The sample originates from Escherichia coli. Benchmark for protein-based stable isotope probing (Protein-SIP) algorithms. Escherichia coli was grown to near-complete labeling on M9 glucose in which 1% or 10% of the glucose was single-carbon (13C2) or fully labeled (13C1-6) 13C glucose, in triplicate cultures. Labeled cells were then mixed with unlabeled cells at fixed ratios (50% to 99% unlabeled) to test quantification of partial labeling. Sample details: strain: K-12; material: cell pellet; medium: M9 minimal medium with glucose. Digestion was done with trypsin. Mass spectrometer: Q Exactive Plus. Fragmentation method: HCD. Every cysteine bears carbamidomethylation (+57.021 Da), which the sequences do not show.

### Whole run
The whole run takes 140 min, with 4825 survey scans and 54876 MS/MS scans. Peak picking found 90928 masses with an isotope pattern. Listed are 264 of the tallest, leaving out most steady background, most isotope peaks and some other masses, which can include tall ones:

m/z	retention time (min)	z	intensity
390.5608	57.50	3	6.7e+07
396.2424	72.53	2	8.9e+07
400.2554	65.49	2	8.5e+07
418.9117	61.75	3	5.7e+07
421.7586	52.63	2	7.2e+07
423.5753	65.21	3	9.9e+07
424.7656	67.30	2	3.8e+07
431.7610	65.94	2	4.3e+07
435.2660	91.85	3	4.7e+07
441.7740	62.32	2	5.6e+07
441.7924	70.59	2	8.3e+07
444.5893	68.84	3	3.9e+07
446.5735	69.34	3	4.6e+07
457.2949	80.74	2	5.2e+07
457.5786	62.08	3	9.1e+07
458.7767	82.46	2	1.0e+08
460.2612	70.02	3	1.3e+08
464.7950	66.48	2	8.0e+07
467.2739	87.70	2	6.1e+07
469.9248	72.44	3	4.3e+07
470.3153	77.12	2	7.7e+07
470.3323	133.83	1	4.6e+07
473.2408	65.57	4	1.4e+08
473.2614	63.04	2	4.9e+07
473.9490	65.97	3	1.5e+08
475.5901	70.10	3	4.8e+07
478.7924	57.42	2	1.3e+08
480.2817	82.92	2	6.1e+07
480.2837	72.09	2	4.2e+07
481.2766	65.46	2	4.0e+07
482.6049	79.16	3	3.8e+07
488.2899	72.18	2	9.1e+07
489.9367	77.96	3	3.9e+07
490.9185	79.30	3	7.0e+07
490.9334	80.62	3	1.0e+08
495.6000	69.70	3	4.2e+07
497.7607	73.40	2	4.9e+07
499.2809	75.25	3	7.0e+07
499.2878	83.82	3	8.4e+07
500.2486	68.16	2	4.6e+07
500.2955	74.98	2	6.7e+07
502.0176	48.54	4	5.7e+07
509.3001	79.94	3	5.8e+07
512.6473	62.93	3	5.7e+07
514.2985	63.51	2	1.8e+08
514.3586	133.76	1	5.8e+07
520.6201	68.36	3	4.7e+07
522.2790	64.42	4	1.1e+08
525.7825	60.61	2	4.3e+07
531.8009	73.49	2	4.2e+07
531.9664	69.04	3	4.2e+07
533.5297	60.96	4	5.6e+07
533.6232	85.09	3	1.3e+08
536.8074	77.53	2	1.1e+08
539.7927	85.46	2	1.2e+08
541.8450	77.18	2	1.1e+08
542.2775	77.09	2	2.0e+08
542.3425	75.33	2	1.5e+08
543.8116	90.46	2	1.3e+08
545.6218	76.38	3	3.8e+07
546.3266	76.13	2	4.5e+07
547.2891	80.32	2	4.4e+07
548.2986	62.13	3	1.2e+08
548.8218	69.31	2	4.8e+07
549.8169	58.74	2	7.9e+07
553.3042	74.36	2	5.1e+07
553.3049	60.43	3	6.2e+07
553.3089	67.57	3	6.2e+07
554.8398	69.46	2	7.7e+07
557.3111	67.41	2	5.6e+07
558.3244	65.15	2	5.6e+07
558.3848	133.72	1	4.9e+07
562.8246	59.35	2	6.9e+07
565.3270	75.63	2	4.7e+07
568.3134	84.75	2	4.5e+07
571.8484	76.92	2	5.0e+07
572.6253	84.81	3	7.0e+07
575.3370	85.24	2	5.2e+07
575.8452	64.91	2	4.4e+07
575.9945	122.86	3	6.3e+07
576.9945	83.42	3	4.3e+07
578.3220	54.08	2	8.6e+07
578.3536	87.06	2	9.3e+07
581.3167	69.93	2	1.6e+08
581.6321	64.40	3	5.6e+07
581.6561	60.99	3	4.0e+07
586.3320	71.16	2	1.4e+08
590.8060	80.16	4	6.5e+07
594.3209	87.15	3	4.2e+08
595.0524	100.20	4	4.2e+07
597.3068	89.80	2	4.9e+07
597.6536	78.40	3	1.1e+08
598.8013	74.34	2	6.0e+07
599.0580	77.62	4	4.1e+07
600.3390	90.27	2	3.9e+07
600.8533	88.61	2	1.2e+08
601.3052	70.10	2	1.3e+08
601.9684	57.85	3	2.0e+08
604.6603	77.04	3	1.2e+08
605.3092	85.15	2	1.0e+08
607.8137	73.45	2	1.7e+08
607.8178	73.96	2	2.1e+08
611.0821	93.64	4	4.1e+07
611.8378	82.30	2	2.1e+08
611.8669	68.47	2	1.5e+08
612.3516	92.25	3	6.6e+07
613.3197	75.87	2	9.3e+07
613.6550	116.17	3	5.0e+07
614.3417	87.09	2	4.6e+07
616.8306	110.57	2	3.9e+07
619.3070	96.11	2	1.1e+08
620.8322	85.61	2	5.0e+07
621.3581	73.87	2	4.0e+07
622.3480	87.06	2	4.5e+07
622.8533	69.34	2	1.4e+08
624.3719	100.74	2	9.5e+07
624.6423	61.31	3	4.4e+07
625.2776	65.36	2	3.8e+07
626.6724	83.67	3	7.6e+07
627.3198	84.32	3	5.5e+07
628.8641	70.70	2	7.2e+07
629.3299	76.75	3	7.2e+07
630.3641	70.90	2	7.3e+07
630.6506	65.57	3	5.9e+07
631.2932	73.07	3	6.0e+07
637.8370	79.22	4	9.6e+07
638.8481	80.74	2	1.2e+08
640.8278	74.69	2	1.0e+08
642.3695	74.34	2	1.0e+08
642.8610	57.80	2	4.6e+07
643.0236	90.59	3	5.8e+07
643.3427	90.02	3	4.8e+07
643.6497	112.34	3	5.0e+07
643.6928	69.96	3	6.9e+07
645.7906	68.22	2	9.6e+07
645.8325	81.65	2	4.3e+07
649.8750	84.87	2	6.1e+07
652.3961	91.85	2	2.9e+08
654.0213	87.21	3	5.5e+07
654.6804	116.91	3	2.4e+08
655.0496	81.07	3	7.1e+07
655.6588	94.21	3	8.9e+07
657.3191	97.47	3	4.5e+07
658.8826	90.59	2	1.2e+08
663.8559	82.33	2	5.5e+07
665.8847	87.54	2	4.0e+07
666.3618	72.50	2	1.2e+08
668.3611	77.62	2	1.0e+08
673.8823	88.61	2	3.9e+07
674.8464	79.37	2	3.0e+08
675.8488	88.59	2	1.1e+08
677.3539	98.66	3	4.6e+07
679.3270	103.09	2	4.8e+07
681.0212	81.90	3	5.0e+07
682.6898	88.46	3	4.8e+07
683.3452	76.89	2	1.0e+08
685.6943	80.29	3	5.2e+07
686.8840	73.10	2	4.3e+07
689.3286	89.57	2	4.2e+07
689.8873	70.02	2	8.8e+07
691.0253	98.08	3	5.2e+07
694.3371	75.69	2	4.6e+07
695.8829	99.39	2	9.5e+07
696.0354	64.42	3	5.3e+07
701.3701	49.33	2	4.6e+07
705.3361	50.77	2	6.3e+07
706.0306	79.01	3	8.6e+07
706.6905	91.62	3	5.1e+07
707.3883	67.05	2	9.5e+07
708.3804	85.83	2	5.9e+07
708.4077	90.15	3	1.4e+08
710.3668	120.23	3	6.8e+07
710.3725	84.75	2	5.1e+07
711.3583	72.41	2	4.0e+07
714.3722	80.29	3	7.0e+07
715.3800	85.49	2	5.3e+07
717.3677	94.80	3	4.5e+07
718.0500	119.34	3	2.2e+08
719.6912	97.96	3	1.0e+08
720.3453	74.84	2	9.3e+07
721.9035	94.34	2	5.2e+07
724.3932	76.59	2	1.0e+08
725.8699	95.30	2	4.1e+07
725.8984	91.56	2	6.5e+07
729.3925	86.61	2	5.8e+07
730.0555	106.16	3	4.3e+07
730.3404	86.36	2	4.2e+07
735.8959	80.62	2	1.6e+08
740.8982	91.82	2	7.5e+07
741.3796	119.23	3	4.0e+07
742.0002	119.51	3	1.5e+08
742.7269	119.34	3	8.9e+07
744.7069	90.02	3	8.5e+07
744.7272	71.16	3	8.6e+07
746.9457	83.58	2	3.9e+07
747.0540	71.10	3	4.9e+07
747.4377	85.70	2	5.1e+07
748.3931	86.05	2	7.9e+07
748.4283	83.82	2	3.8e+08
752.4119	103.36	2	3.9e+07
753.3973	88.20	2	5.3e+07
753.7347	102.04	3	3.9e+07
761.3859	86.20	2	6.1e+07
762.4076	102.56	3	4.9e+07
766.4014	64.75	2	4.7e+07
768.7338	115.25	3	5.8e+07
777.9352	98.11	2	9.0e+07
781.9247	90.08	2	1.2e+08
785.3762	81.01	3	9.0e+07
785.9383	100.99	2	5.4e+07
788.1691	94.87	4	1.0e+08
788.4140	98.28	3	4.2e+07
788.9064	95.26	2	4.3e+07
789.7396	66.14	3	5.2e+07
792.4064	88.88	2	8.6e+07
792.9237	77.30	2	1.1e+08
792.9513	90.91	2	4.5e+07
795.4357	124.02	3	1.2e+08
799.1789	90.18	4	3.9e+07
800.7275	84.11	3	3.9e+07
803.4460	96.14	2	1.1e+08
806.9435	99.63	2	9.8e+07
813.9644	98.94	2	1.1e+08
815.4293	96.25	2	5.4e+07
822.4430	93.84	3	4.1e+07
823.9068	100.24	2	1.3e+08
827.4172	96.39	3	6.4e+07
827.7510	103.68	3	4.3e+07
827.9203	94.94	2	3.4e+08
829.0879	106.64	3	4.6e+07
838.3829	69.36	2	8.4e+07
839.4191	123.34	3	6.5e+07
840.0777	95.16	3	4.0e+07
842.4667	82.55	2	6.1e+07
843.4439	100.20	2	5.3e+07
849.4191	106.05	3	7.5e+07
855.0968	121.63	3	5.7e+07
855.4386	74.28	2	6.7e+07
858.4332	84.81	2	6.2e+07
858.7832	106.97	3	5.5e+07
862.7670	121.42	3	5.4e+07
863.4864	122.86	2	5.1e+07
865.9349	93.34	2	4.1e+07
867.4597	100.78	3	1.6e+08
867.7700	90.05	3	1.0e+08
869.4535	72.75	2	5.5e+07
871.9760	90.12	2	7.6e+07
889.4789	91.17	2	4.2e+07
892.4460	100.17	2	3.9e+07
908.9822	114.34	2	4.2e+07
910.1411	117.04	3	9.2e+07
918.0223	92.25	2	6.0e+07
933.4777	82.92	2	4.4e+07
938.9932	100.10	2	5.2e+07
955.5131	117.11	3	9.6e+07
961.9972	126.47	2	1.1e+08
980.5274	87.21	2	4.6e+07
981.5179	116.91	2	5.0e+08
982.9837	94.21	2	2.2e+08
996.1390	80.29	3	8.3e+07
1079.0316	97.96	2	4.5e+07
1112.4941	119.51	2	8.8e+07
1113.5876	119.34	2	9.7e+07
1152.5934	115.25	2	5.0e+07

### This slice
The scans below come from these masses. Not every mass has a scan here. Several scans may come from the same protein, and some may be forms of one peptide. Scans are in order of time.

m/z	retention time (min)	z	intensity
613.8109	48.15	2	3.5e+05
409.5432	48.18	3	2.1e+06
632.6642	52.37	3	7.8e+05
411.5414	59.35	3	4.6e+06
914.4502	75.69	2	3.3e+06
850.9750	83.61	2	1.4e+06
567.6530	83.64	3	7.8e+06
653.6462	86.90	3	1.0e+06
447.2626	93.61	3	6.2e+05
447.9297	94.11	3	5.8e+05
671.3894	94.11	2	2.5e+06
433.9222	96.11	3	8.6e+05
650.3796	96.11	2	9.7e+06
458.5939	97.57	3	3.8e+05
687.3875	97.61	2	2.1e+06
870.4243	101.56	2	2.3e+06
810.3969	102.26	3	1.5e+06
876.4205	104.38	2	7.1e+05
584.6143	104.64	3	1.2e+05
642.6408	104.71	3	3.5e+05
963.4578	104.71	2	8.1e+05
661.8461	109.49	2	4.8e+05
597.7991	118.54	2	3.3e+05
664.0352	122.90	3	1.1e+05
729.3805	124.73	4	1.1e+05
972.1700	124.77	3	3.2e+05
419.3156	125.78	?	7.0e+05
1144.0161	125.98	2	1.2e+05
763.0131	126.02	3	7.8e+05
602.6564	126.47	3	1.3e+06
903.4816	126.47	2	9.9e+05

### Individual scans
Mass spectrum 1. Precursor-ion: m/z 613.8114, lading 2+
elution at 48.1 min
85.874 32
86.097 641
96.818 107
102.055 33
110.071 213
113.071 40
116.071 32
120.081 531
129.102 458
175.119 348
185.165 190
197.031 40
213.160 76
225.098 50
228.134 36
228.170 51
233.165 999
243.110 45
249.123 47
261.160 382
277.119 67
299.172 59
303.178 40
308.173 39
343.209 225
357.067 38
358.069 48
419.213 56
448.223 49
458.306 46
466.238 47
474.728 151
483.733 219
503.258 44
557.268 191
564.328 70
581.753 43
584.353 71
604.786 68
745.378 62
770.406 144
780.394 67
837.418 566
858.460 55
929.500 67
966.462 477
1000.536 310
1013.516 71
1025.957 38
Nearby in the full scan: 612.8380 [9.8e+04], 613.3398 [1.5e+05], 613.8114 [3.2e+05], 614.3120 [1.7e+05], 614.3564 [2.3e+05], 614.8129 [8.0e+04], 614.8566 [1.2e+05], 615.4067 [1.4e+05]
Ranked matches:
#1 LFEGSENFKR [near certain]
Protein: ADP-L-glycero-D-manno-heptose-6-epimerase (hldD, P67911)
Fragment ions:
175.119 y1
564.328 y4
780.394 y6
837.418 y7
419.213 y7^2
966.462 y8
483.733 y8^2
557.268 y9^2
261.160 b2
474.728 y8-H2O^2
233.165 a2
249.123 int. FE-CO
277.119 int. FE
86.097 immonium L/I
102.055 immonium E
120.081 immonium F
Looks chimeric with: VKAALELAEQR (2+, m/z 614.36): b2 228.170, y2 303.178, y4 503.258, y6 745.378, y7 858.460, y8 929.500, y9 1000.536

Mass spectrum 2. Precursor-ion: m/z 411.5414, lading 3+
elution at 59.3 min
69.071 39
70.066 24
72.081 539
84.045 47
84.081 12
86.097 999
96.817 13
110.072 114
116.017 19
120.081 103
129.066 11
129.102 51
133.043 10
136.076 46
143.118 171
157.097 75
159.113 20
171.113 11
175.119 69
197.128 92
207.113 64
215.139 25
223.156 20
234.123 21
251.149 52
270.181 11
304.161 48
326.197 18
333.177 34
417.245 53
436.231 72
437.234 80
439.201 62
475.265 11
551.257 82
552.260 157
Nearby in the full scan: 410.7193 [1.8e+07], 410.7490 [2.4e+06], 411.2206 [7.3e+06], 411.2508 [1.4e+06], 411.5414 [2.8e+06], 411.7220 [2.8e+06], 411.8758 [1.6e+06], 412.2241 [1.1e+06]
Ranked matches:
#1 ELLHYCLER [near certain]
Protein: ADP-L-glycero-D-manno-heptose-6-epimerase (hldD, P67911)
Fragment ions:
175.119 y1
304.161 y2
417.245 y3
439.201 y6^2
475.265 b4-H2O
215.139 a2
223.156 int. LH-CO
251.149 int. LH
84.045 immonium E-H2O
86.097 immonium L/I
110.072 immonium H
133.043 immonium C(cam)
136.076 immonium Y

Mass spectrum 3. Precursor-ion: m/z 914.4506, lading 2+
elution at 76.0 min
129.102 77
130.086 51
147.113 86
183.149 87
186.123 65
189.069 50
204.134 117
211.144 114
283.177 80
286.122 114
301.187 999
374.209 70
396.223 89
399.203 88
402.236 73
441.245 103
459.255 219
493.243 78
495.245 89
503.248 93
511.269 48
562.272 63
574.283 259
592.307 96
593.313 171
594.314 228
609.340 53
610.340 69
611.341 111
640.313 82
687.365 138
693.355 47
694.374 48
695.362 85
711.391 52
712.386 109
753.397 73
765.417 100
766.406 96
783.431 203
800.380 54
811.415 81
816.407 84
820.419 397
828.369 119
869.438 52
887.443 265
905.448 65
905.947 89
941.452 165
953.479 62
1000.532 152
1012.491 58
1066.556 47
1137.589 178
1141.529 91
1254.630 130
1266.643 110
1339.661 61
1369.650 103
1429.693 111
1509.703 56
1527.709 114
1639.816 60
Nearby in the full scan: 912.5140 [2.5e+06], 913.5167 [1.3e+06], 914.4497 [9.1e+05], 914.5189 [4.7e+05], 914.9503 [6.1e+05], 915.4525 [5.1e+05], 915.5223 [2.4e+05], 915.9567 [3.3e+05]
Ranked matches: unknown

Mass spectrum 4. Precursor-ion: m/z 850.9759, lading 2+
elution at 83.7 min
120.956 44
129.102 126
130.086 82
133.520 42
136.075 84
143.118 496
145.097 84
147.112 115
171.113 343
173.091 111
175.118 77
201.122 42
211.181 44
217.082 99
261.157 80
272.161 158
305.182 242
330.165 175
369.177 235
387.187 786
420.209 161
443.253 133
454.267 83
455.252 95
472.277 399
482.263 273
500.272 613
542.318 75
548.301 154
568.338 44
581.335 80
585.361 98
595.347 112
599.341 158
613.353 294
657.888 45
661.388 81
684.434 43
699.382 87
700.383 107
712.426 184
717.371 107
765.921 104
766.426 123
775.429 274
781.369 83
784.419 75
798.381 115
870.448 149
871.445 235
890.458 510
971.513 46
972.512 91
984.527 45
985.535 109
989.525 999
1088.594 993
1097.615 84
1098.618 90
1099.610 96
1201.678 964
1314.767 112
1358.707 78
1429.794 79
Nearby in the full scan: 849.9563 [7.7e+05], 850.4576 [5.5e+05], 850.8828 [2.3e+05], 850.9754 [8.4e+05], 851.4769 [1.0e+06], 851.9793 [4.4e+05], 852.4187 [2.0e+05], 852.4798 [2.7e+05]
Ranked matches:
#1 GITDILVVDNLKDGTK [near certain]
Protein: ADP-L-glycero-D-manno-heptose-6-epimerase (hldD, P67911)
Fragment ions:
147.112 y1
305.182 y3
420.209 y4
548.301 y5
661.388 y6
775.429 y7
890.458 y8
989.525 y9
1088.594 y10
1201.678 y11
1314.767 y12
657.888 y12^2
1429.794 y13
765.921 y14^2
171.113 b2
272.161 b3
387.187 b4
500.272 b5
613.353 b6
712.426 b7
129.102 y1-H2O
130.086 y1-NH3
971.513 y9-H2O
369.177 b4-H2O
482.263 b5-H2O
595.347 b6-H2O
143.118 a2
472.277 a5
585.361 a6
684.434 a7
217.082 int. TD
330.165 int. ITD
443.253 int. ITDI
766.426 y14^2 isotope

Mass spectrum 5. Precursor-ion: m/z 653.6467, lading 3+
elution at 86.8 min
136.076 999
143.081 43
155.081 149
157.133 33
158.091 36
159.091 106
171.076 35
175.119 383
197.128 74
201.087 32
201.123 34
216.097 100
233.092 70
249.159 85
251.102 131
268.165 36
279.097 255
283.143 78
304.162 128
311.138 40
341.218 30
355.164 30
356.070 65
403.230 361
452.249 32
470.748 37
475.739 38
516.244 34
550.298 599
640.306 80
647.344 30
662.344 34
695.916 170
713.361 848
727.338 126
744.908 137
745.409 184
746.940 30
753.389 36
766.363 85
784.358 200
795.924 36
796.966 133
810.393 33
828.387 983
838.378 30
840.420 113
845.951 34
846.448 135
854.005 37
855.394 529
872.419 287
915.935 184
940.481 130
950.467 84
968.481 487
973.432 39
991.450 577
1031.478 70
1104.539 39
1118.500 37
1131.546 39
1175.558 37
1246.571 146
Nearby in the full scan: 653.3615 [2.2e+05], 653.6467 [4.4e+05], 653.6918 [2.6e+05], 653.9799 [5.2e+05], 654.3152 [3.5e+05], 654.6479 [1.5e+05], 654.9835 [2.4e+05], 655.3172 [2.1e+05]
Ranked matches:
#1 GASPDRAEALYDYFVER [near certain]
Protein: D-aminoacyl-tRNA deacylase (dtd, P0A6M6)
Fragment ions:
175.119 y1
304.162 y2
403.230 y3
550.298 y4
713.361 y5
828.387 y6
991.450 y7
1104.539 y8
872.419 y14^2
915.935 y15^2
216.097 b3
784.358 b8
855.394 b9
968.481 b10
1131.546 b11
1246.571 b12
158.091 y1-NH3
973.432 y7-H2O
950.467 b10-H2O
475.739 b10-H2O^2
940.481 a10
201.087 int. AE
251.102 int. YD-CO
279.097 int. YD
283.143 int. YF-CO
311.138 int. YF
640.306 int. PDRAEA
136.076 immonium Y

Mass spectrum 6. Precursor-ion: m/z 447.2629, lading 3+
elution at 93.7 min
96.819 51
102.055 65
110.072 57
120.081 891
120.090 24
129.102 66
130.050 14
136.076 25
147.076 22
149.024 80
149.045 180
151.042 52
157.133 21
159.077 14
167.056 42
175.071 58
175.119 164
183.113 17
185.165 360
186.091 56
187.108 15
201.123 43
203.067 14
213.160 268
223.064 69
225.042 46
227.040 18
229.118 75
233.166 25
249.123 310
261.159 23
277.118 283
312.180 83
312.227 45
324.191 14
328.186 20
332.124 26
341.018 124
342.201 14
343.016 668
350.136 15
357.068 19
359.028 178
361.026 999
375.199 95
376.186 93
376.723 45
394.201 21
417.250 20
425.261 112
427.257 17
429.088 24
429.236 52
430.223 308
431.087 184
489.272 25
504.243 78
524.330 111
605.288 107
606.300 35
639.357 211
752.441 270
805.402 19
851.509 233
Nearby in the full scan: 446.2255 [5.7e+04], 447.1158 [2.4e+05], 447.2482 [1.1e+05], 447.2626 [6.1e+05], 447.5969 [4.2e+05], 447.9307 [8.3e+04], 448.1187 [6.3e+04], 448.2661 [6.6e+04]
Ranked matches:
#1 FEVIVLDVLHR [near certain]
Protein: Type IV methyl-directed restriction enzyme EcoKMrr (mrr, P24202)
Fragment ions:
175.119 y1
312.180 y2
425.261 y3
524.330 y4
639.357 y5
752.441 y6
376.723 y6^2
851.509 y7
277.118 b2
376.186 b3
489.272 b4
417.250 y7-H2O^2
249.123 a2
312.227 int. VIV
324.191 int. EVI-H2O
328.186 int. VLD
342.201 int. EVI
427.257 int. VLDV
102.055 immonium E
110.072 immonium H
120.081 immonium F

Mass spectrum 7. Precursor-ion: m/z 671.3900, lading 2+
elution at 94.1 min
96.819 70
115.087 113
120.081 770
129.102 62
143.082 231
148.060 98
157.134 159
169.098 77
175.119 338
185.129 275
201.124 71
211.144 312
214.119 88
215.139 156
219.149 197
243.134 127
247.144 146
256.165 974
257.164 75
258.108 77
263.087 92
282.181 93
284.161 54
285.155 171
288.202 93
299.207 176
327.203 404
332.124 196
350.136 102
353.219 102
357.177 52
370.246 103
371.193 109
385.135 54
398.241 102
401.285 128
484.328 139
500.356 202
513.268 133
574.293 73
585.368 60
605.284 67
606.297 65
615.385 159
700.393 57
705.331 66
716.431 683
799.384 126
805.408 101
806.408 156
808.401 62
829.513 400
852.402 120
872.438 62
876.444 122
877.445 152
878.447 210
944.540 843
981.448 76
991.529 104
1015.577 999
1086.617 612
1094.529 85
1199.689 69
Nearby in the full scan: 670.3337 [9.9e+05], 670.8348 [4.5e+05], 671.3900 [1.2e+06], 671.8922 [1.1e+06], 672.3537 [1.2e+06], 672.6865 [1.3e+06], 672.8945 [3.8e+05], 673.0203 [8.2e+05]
Ranked matches:
#1 AALAADITDVIIR [near certain]
Protein: Tautomerase PptA (pptA, Q8X9X8)
Fragment ions:
175.119 y1
288.202 y2
401.285 y3
500.356 y4
615.385 y5
716.431 y6
829.513 y7
944.540 y8
1015.577 y9
1086.617 y10
1199.689 y11
143.082 b2
256.165 b3
327.203 b4
398.241 b5
513.268 b6
115.087 a2
299.207 a4
370.246 a5
157.134 int. AL-CO
185.129 int. AL
215.139 int. IT
258.108 int. AAD
371.193 int. LAAD

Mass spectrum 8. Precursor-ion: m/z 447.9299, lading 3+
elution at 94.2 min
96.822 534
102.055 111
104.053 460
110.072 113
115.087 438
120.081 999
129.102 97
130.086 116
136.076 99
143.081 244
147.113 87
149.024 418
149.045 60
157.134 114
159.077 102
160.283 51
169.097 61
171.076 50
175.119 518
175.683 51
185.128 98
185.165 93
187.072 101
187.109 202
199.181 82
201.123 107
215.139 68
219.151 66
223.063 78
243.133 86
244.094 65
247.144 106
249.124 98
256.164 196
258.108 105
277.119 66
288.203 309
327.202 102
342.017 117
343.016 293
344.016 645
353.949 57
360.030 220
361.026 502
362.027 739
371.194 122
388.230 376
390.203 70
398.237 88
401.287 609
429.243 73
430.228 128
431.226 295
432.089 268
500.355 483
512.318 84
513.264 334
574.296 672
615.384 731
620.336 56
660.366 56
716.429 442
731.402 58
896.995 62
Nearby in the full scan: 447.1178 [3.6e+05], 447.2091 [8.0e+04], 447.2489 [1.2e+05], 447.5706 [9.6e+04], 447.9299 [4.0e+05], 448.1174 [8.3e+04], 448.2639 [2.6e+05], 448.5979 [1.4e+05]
The same neutral mass as scan 7, at another charge and at about the same time. Recurring here: that scan's b5, b6, y1, y2, y3, y4, y5 and y6.
Ranked matches:
#1 AALAADITDVIIR [near certain]
Protein: Tautomerase PptA (pptA, Q8X9X8)
Fragment ions:
175.119 y1
288.203 y2
401.287 y3
500.355 y4
615.384 y5
716.429 y6
143.081 b2
256.164 b3
327.202 b4
398.237 b5
513.264 b6
115.087 a2
258.108 int. AAD
371.194 int. LAAD

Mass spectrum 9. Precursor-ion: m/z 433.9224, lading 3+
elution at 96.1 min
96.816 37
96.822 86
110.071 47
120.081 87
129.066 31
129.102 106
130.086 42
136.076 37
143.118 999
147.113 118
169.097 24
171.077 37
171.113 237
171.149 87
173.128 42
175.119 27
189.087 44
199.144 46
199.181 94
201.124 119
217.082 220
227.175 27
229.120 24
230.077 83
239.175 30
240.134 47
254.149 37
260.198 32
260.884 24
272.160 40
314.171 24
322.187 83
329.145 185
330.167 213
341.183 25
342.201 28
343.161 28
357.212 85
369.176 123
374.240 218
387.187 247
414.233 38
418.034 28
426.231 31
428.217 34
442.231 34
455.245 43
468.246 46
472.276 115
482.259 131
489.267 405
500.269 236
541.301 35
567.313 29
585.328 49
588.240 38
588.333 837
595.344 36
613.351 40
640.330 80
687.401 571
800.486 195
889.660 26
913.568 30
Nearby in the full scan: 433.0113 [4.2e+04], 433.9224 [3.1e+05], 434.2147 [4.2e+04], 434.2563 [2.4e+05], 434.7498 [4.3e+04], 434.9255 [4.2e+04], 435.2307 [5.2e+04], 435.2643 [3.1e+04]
Against scan 4, this peptide measures about 401.19 Da lighter. The peaks in common include that scan's b2, b3, b4, b5, b6 and y1. Shifted by that mass: that scan's y6 to 260.198 (y2 here), y7 to 374.240 (y3 here), y8 to 489.267 (y4 here), y9 to 588.333 (y5 here), y10 to 687.401 (y6 here).
Ranked matches:
#1 GITDILVVDNLK [near certain]
Protein: ADP-L-glycero-D-manno-heptose-6-epimerase (hldD, P67911)
Fragment ions:
147.113 y1
260.198 y2
374.240 y3
489.267 y4
588.333 y5
687.401 y6
800.486 y7
913.568 y8
171.113 b2
272.160 b3
387.187 b4
500.269 b5
613.351 b6
129.102 y1-H2O
130.086 y1-NH3
357.212 y3-NH3
254.149 b3-H2O
369.176 b4-H2O
482.259 b5-H2O
595.344 b6-H2O
143.118 a2
472.276 a5
171.149 int. VV-CO
189.087 int. TD-CO
199.144 int. VV
199.181 int. IL-CO
201.124 int. DI-CO
217.082 int. TD
227.175 int. IL
229.120 int. DI
230.077 int. DN
314.171 int. VVD
329.145 int. VDN
330.167 int. ITD
342.201 int. DIL
343.161 int. DNL
442.231 int. VDNL

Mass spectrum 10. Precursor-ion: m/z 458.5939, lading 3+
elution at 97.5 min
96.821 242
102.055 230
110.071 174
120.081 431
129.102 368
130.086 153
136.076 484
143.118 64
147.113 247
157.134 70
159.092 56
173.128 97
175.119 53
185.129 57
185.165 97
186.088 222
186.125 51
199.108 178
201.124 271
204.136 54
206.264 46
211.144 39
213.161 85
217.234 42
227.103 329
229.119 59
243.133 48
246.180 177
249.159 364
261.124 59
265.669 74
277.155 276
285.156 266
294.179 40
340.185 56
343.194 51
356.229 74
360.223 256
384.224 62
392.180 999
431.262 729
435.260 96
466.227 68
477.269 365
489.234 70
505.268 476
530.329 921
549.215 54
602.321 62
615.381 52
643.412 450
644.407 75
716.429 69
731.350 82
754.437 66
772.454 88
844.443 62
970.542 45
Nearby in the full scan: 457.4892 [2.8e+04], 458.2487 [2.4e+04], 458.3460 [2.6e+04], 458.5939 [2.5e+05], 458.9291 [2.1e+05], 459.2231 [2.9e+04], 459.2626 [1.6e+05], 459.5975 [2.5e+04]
Ranked matches:
#1 YIDIPELVANVK [near certain]
Protein: Mannose-6-phosphate isomerase (manA, P00946)
Fragment ions:
147.113 y1
246.180 y2
360.223 y3
431.262 y4
530.329 y5
265.669 y5^2
643.412 y6
772.454 y7
435.260 y8^2
277.155 b2
392.180 b3
505.268 b4
602.321 b5
731.350 b6
844.443 b7
129.102 y1-H2O
130.086 y1-NH3
343.194 y3-NH3
754.437 y7-H2O
249.159 a2
477.269 a4
185.165 int. LV-CO
186.088 int. AN
199.108 int. PE-CO
201.124 int. ID-CO
211.144 int. IP
213.161 int. LV
227.103 int. PE
229.119 int. ID
243.133 int. EL
285.156 int. VAN
340.185 int. IPE
384.224 int. VANV
102.055 immonium E
136.076 immonium Y

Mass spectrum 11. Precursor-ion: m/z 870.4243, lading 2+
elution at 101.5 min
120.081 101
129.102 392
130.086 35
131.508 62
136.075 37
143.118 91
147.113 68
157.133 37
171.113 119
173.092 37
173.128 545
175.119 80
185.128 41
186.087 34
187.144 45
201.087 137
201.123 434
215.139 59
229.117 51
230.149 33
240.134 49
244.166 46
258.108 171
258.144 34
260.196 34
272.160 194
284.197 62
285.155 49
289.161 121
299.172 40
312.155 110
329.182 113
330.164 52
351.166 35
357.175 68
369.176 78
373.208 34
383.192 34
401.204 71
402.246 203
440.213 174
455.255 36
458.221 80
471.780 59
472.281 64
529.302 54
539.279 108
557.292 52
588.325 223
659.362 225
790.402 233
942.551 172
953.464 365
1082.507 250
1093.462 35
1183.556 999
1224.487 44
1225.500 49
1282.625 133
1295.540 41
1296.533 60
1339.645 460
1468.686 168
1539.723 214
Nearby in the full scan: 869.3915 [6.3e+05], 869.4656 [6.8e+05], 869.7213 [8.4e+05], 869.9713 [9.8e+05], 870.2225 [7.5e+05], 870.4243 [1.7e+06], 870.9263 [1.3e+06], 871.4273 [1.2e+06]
Ranked matches:
#1 TVAEGVTEYMAWLNR [near certain]
Protein: ADP-L-glycero-D-manno-heptose-6-epimerase (hldD, P67911)
Fragment ions:
175.119 y1
289.161 y2
402.246 y3
588.325 y4
659.362 y5
790.402 y6
953.464 y7
1082.507 y8
1183.556 y9
1282.625 y10
1339.645 y11
1468.686 y12
1539.723 y13
201.123 b2
272.160 b3
401.204 b4
458.221 b5
557.292 b6
383.192 b4-H2O
440.213 b5-H2O
539.279 b6-H2O
173.128 a2
244.166 a3
373.208 a4
529.302 a6
143.118 int. VA-CO
171.113 int. VA
173.092 int. AE-CO
201.087 int. AE
240.134 int. GVT-H2O
258.108 int. AEG
258.144 int. GVT
312.155 int. VTE-H2O
330.164 int. VTE
357.175 int. VAEG
136.075 immonium Y

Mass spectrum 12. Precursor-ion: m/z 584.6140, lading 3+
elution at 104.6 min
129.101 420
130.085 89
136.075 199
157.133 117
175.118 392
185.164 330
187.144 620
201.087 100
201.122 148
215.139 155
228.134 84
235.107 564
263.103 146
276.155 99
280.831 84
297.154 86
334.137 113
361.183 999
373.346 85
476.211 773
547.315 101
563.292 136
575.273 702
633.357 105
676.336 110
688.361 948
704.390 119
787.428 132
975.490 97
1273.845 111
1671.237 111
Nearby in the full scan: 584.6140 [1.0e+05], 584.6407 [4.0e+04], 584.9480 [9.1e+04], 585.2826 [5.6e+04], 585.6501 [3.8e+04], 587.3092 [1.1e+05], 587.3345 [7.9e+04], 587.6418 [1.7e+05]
Ranked matches:
#1 DFAQSVEGMVLVDGER [near certain]
Protein: Type IV methyl-directed restriction enzyme EcoKMrr (mrr, P24202)
Fragment ions:
175.118 y1
361.183 y3
476.211 y4
575.273 y5
688.361 y6
787.428 y7
975.490 y9
263.103 b2
334.137 b3
235.107 a2

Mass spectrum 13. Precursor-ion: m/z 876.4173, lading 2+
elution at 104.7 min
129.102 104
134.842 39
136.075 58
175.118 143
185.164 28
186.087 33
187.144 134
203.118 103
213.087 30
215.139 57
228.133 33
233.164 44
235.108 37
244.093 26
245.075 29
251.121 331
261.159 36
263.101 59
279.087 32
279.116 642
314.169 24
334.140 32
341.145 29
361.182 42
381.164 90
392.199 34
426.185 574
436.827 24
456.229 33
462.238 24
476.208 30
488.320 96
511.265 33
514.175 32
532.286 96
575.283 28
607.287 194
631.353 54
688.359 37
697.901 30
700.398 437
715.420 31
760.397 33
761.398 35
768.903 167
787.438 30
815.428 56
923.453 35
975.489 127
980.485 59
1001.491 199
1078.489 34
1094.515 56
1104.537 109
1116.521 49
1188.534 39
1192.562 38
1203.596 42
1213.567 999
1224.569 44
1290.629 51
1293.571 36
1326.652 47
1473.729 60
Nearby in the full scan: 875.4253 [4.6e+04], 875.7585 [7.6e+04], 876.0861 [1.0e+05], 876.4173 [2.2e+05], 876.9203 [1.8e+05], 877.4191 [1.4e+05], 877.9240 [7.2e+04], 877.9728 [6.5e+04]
The same neutral mass as scan 12, in a different charge state and at about the same time. Shared peaks include scan 12's b3, y1, y3, y4, y5, y6, y7 and y9.
Ranked matches:
#1 DFAQSVEGMVLVDGER [very likely]
Protein: Type IV methyl-directed restriction enzyme EcoKMrr (mrr, P24202)
Fragment ions:
175.118 y1
361.182 y3
476.208 y4
575.283 y5
688.359 y6
787.438 y7
975.489 y9
1104.537 y10
1203.596 y11
1290.629 y12
263.101 b2
334.140 b3
235.108 a2
Looks chimeric with: FMFLPDGEDPDTLVR (2+, m/z 876.42): b2 279.116, b3 426.185, y4 488.320, y6 700.398, y7 815.428, y9 1001.491, y11 1213.567, y12 1326.652

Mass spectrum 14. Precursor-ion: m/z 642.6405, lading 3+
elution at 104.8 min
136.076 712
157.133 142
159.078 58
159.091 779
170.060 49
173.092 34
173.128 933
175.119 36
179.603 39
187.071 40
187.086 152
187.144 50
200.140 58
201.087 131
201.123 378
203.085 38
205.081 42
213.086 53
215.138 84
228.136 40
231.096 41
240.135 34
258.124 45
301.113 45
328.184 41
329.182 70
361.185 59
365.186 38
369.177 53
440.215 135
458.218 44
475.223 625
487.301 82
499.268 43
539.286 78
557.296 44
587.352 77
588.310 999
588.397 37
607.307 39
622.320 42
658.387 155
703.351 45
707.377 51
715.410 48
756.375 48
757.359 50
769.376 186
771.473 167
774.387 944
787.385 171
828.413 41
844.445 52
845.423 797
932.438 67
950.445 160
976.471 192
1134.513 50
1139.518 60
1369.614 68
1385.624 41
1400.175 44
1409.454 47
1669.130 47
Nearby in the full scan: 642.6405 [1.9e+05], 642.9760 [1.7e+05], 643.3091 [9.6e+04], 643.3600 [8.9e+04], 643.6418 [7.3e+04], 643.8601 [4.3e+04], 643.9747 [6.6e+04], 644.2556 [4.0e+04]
Compared with scan 11, the neutral mass is about 186.07 Da heavier. The peaks in common include that scan's b2, b5 and b6. Shifted by that mass: scan 11's y1 to 361.185 (y3 here), y2 to 475.223 (y4 here), y3 to 588.310 (y5 here), y4 to 774.387 (y6 here), y5 to 845.423 (y7 here).
Ranked matches:
#1 TVAEGVTEYMAWLNRDA [near certain]
Protein: ADP-L-glycero-D-manno-heptose-6-epimerase (hldD, P67911)
Fragment ions:
205.081 y2
361.185 y3
475.223 y4
588.310 y5
774.387 y6
845.423 y7
976.471 y8
1139.518 y9
1369.614 y11
201.123 b2
458.218 b5
557.296 b6
787.385 b8
950.445 b9
187.071 y2-H2O
756.375 y6-H2O
757.359 y6-NH3
828.413 y7-NH3
440.215 b5-H2O
539.286 b6-H2O
769.376 b8-H2O
932.438 b9-H2O
1134.513 b11-H2O
173.128 a2
173.092 int. AE-CO
200.140 int. LN-CO
201.087 int. AE
203.085 int. MA
213.086 int. TE-H2O
228.136 int. LN
231.096 int. TE
258.124 int. AW
136.076 immonium Y
159.091 immonium W

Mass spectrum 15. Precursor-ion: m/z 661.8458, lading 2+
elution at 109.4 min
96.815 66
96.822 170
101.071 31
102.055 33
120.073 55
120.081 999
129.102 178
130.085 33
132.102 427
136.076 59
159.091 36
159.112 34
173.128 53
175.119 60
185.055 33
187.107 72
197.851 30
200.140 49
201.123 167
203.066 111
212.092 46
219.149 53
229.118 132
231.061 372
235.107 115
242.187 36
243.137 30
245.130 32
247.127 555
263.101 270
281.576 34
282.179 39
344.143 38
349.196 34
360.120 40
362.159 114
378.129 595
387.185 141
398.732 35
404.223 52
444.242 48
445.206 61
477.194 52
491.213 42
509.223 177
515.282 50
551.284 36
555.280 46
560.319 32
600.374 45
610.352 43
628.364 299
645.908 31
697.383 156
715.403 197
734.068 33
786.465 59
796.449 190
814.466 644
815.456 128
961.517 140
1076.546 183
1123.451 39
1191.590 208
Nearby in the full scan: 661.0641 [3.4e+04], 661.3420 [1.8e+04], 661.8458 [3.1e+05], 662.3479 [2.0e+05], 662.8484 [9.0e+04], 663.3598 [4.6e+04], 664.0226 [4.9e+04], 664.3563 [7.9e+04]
Ranked matches:
#1 KLSDALSVFDDL [near certain]
Protein: DNA repair protein RadA (radA, P24554)
Fragment ions:
132.102 y1
247.127 y2
362.159 y3
509.223 y4
242.187 b2
444.242 b4
515.282 b5
628.364 b6
715.403 b7
814.466 b8
961.517 b9
1076.546 b10
1191.590 b11
229.118 y2-H2O
344.143 y3-H2O
491.213 y4-H2O
610.352 b6-H2O
697.383 b7-H2O
349.196 b7-H2O^2
796.449 b8-H2O
398.732 b8-H2O^2
600.374 a6
159.112 int. SV-CO
173.128 int. LS-CO
185.055 int. SD-H2O
187.107 int. SV
201.123 int. LS
203.066 int. SD
231.061 int. DD
235.107 int. FD-CO
263.101 int. FD
378.129 int. FDD
387.185 int. LSDA
477.194 int. VFDD
120.081 immonium F

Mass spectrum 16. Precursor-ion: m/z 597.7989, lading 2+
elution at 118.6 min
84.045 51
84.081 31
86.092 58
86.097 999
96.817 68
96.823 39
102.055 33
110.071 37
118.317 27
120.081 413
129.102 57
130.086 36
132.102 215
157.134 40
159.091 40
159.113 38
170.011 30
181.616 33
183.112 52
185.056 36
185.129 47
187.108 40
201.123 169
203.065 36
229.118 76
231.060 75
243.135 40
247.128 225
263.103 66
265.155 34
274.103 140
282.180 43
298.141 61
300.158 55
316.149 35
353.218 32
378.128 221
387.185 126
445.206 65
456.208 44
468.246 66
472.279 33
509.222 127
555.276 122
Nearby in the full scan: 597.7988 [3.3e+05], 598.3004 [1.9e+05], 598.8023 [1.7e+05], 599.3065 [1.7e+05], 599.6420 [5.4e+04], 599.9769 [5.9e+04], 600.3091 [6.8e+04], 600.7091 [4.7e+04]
Compared with scan 15, this peptide measures about 128.09 Da lighter. Recurring here: scan 15's y1, y2 and y4. Shifted by that mass: that scan's b4 to 316.149 (b3 here), b5 to 387.185 (b4 here).
Ranked matches:
#1 LSDALSVFDDL [near certain]
Protein: DNA repair protein RadA (radA, P24554)
Fragment ions:
132.102 y1
247.128 y2
509.222 y4
201.123 b2
316.149 b3
387.185 b4
229.118 y2-H2O
183.112 b2-H2O
298.141 b3-H2O
157.134 int. AL-CO
159.113 int. SV-CO
185.056 int. SD-H2O
185.129 int. AL
187.108 int. SV
203.065 int. SD
231.060 int. DD
263.103 int. FD
274.103 int. SDA
378.128 int. FDD
86.097 immonium L/I
120.081 immonium F

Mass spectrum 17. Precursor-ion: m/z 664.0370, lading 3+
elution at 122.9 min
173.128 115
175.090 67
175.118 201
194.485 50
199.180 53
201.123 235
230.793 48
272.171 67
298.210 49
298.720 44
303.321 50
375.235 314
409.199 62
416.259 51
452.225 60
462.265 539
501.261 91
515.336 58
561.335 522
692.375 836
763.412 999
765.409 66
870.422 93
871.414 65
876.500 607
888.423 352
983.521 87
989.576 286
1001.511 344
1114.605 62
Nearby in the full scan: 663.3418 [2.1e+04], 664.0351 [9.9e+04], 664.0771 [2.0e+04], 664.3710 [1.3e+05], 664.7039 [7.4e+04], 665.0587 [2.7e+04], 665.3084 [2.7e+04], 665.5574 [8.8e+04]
Ranked matches:
#1 VTETSADLALLLAMVSSLR [near certain]
Protein: DNA repair protein RadA (radA, P24554)
Fragment ions:
175.118 y1
375.235 y3
462.265 y4
561.335 y5
692.375 y6
763.412 y7
876.500 y8
989.576 y9
201.123 b2
888.423 b9
1001.511 b10
1114.605 b11
870.422 b9-H2O
173.128 a2
298.210 int. LAL

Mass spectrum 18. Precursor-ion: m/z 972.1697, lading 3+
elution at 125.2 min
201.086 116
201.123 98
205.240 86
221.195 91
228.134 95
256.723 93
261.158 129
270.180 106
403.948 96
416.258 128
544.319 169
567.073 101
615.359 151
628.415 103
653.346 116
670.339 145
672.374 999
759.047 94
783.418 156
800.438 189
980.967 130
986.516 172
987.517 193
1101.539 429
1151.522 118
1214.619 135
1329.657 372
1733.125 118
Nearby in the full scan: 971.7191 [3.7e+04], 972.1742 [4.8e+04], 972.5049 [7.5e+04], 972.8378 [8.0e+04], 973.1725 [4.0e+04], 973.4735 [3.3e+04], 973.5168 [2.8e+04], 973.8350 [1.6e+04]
Ranked matches:
#1 EAIEQVLATGVDVFLDIDWQGAQQIR [very likely]
Protein: Guanylate kinase (gmk, Q8XD88)
Fragment ions:
416.258 y3
544.319 y4
615.359 y5
672.374 y6
800.438 y7
986.516 y8
1101.539 y9
1214.619 y10
1329.657 y11
201.086 b2
670.339 b6
783.418 b7
228.134 int. QV
261.158 int. FL
987.517 y8 isotope

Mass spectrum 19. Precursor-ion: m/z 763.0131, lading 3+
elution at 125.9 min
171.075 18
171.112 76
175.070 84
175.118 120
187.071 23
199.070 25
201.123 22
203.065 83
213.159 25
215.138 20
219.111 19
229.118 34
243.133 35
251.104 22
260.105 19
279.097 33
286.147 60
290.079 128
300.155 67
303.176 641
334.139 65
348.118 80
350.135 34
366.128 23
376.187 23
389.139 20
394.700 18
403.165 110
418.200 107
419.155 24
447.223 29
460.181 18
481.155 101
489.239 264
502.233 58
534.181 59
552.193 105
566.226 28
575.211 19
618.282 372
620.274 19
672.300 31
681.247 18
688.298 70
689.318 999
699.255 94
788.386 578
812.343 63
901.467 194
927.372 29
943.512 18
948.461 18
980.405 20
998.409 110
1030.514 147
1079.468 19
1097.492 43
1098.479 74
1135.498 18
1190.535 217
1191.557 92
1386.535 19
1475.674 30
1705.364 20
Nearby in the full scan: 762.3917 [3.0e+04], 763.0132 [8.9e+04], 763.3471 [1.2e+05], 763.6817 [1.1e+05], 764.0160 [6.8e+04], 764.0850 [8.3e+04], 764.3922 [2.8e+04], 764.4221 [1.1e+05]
Ranked matches:
#1 DSYDAFLDAVCELVAEADQR [near certain]
Protein: N-acetyl-D-glucosamine kinase (nagK, Q8X8E1)
Fragment ions:
175.118 y1
303.176 y2
418.200 y3
489.239 y4
618.282 y5
689.318 y6
788.386 y7
394.700 y7^2
901.467 y8
1030.514 y9
1190.535 y10
1475.674 y13
203.065 b2
366.128 b3
481.155 b4
552.193 b5
699.255 b6
812.343 b7
927.372 b8
998.409 b9
1386.535 b12
286.147 y2-NH3
672.300 y6-NH3
348.118 b3-H2O
534.181 b5-H2O
681.247 b6-H2O
980.405 b9-H2O
1079.468 b10-H2O
175.070 a2
171.112 int. AV
187.071 int. DA
201.123 int. LD-CO
213.159 int. LV
215.138 int. EL-CO
219.111 int. AF
229.118 int. LD
243.133 int. EL
251.104 int. SY
260.105 int. VC
279.097 int. YD
290.079 int. CE
300.155 int. LDA
334.139 int. DAF
350.135 int. YDA
376.187 int. FLD
403.165 int. CEL
447.223 int. DAFL
460.181 int. AVCE
502.233 int. VCEL

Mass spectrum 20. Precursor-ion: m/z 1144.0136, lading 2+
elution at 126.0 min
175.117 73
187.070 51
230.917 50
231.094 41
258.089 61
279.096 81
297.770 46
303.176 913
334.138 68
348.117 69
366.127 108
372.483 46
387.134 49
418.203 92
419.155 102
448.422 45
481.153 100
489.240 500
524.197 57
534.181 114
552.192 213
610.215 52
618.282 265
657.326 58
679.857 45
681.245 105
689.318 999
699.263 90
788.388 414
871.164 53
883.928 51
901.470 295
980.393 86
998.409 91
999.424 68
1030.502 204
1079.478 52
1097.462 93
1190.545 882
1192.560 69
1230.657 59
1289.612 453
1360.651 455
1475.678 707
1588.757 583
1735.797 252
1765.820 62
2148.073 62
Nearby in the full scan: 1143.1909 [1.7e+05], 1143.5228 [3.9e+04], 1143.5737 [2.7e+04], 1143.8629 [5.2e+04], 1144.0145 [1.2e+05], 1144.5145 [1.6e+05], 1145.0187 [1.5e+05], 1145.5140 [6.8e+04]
The same neutral mass as scan 19, at another charge and at about the same time. Shared peaks include that scan's y4, y5, y6, y7, y8, y9, y10 and y13.
Ranked matches:
#1 DSYDAFLDAVCELVAEADQR [near certain]
Protein: N-acetyl-D-glucosamine kinase (nagK, Q8X8E1)
Fragment ions:
175.117 y1
303.176 y2
418.203 y3
489.240 y4
618.282 y5
689.318 y6
788.388 y7
901.470 y8
1030.502 y9
1190.545 y10
1289.612 y11
1360.651 y12
1475.678 y13
1588.757 y14
366.127 b3
481.153 b4
552.192 b5
699.263 b6
998.409 b9
1097.462 b10
348.117 b3-H2O
534.181 b5-H2O
681.245 b6-H2O
980.393 b9-H2O
524.197 a5
187.070 int. DA
279.096 int. YD
334.138 int. DAF

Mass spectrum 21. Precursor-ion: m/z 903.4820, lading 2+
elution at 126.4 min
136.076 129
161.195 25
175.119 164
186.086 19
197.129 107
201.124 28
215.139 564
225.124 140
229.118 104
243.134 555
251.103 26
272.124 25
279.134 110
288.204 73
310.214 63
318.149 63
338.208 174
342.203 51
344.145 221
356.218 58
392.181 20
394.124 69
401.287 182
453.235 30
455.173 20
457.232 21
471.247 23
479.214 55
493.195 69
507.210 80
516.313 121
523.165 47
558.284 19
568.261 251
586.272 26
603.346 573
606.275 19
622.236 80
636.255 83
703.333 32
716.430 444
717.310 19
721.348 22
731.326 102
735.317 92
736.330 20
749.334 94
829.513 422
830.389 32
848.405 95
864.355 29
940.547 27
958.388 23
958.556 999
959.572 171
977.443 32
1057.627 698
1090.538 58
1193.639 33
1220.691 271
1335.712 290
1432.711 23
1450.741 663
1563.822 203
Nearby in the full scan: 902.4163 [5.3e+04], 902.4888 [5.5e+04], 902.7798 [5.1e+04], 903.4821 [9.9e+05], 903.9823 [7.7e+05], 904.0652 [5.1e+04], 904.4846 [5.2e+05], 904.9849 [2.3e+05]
Ranked matches:
#1 ELIDDYVELISDLIR [near certain]
Protein: Transcriptional regulator MntR (mntR, Q8X7U4)
Fragment ions:
175.119 y1
288.204 y2
401.287 y3
516.313 y4
603.346 y5
716.430 y6
829.513 y7
958.556 y8
1057.627 y9
1220.691 y10
1335.712 y11
1450.741 y12
1563.822 y13
243.134 b2
356.218 b3
471.247 b4
586.272 b5
749.334 b6
848.405 b7
977.443 b8
1090.538 b9
940.547 y8-H2O
225.124 b2-H2O
338.208 b3-H2O
453.235 b4-H2O
568.261 b5-H2O
731.326 b6-H2O
830.389 b7-H2O
215.139 a2
201.124 int. IS
229.118 int. ID
342.203 int. LID
344.145 int. IDD
392.181 int. YVE
394.124 int. DDY
457.232 int. LIDD
493.195 int. DDYV
507.210 int. IDDY
136.076 immonium Y

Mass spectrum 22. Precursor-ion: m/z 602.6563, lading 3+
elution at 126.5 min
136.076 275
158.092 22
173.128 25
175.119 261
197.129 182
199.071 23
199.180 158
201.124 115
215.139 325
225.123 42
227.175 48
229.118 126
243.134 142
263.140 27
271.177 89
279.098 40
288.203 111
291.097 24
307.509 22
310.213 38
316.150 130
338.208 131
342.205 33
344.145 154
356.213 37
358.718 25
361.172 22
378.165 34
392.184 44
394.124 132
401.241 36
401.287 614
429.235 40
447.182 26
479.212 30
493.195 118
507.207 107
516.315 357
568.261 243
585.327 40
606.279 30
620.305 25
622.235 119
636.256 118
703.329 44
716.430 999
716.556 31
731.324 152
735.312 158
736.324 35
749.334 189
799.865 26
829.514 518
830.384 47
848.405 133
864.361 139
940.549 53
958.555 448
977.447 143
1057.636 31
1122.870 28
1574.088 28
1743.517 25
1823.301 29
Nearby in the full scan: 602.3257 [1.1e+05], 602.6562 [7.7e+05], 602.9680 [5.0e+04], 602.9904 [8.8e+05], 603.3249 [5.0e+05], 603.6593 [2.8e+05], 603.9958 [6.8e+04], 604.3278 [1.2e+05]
The same neutral mass as scan 21, at another charge and at about the same time. The peaks in common include that scan's b8, y1, y2, y3, y4, y6, y7 and y8.
Ranked matches:
#1 ELIDDYVELISDLIR [near certain]
Protein: Transcriptional regulator MntR (mntR, Q8X7U4)
Fragment ions:
175.119 y1
288.203 y2
401.287 y3
516.315 y4
716.430 y6
358.718 y6^2
829.514 y7
958.555 y8
243.134 b2
749.334 b6
848.405 b7
977.447 b8
158.092 y1-NH3
271.177 y2-NH3
940.549 y8-H2O
225.123 b2-H2O
338.208 b3-H2O
568.261 b5-H2O
731.324 b6-H2O
215.139 a2
173.128 int. IS-CO
199.180 int. LI-CO
201.124 int. IS
227.175 int. LI
229.118 int. ID
263.140 int. YV
279.098 int. DY
316.150 int. ISD
342.205 int. LID
344.145 int. IDD
378.165 int. DYV
392.184 int. YVE
394.124 int. DDY
429.235 int. LISD
493.195 int. DDYV
507.207 int. IDDY
136.076 immonium Y

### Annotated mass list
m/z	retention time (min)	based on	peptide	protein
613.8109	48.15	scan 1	LFEGSENFKR	hldD
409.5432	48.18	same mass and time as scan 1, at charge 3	LFEGSENFKR	hldD
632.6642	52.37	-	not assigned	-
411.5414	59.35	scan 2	ELLHYCLER	hldD
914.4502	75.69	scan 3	not assigned	-
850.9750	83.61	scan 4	GITDILVVDNLKDGTK	hldD
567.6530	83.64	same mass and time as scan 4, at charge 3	GITDILVVDNLKDGTK	hldD
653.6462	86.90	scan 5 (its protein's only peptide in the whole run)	GASPDRAEALYDYFVER	dtd (rests on one peptide)
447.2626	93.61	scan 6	FEVIVLDVLHR	mrr
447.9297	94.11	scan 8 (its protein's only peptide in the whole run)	AALAADITDVIIR	pptA (rests on one peptide)
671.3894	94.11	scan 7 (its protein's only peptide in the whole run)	AALAADITDVIIR	pptA (rests on one peptide)
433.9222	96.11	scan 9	GITDILVVDNLK	hldD
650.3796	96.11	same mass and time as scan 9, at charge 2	GITDILVVDNLK	hldD
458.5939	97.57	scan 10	YIDIPELVANVK	manA
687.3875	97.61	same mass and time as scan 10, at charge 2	YIDIPELVANVK	manA
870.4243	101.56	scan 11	TVAEGVTEYMAWLNR	hldD
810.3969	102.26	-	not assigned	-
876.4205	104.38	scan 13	DFAQSVEGMVLVDGER	mrr
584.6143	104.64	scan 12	DFAQSVEGMVLVDGER	mrr
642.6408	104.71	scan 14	TVAEGVTEYMAWLNRDA	hldD
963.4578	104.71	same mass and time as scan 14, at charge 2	TVAEGVTEYMAWLNRDA	hldD
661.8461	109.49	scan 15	KLSDALSVFDDL	radA
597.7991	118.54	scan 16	LSDALSVFDDL	radA
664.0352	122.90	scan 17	VTETSADLALLLAMVSSLR	radA
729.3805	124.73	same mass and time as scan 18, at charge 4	EAIEQVLATGVDVFLDIDWQGAQQIR	gmk
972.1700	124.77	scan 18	EAIEQVLATGVDVFLDIDWQGAQQIR	gmk
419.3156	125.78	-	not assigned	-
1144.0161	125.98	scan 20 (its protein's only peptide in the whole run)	DSYDAFLDAVCELVAEADQR	nagK (rests on one peptide)
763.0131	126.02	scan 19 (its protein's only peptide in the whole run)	DSYDAFLDAVCELVAEADQR	nagK (rests on one peptide)
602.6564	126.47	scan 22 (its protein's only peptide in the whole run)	ELIDDYVELISDLIR	mntR (rests on one peptide)
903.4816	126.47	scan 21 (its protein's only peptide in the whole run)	ELIDDYVELISDLIR	mntR (rests on one peptide)

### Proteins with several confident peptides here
- Scans 1, 2, 4, 9, 11 and 14: 6 peptides of ADP-L-glycero-D-manno-heptose-6-epimerase (hldD, P67911). These scans cover residues 23-38, 99-107, 200-209 and 294-310 of its 310 residues.
- Scans 6, 12 and 13: 2 peptides of Type IV methyl-directed restriction enzyme EcoKMrr (mrr, P24202). These scans cover residues 171-181 and 261-276 of its 304 residues.
- Scans 15, 16 and 17: 3 peptides of DNA repair protein RadA (radA, P24554). These scans cover residues 368-386 and 449-460 of its 460 residues.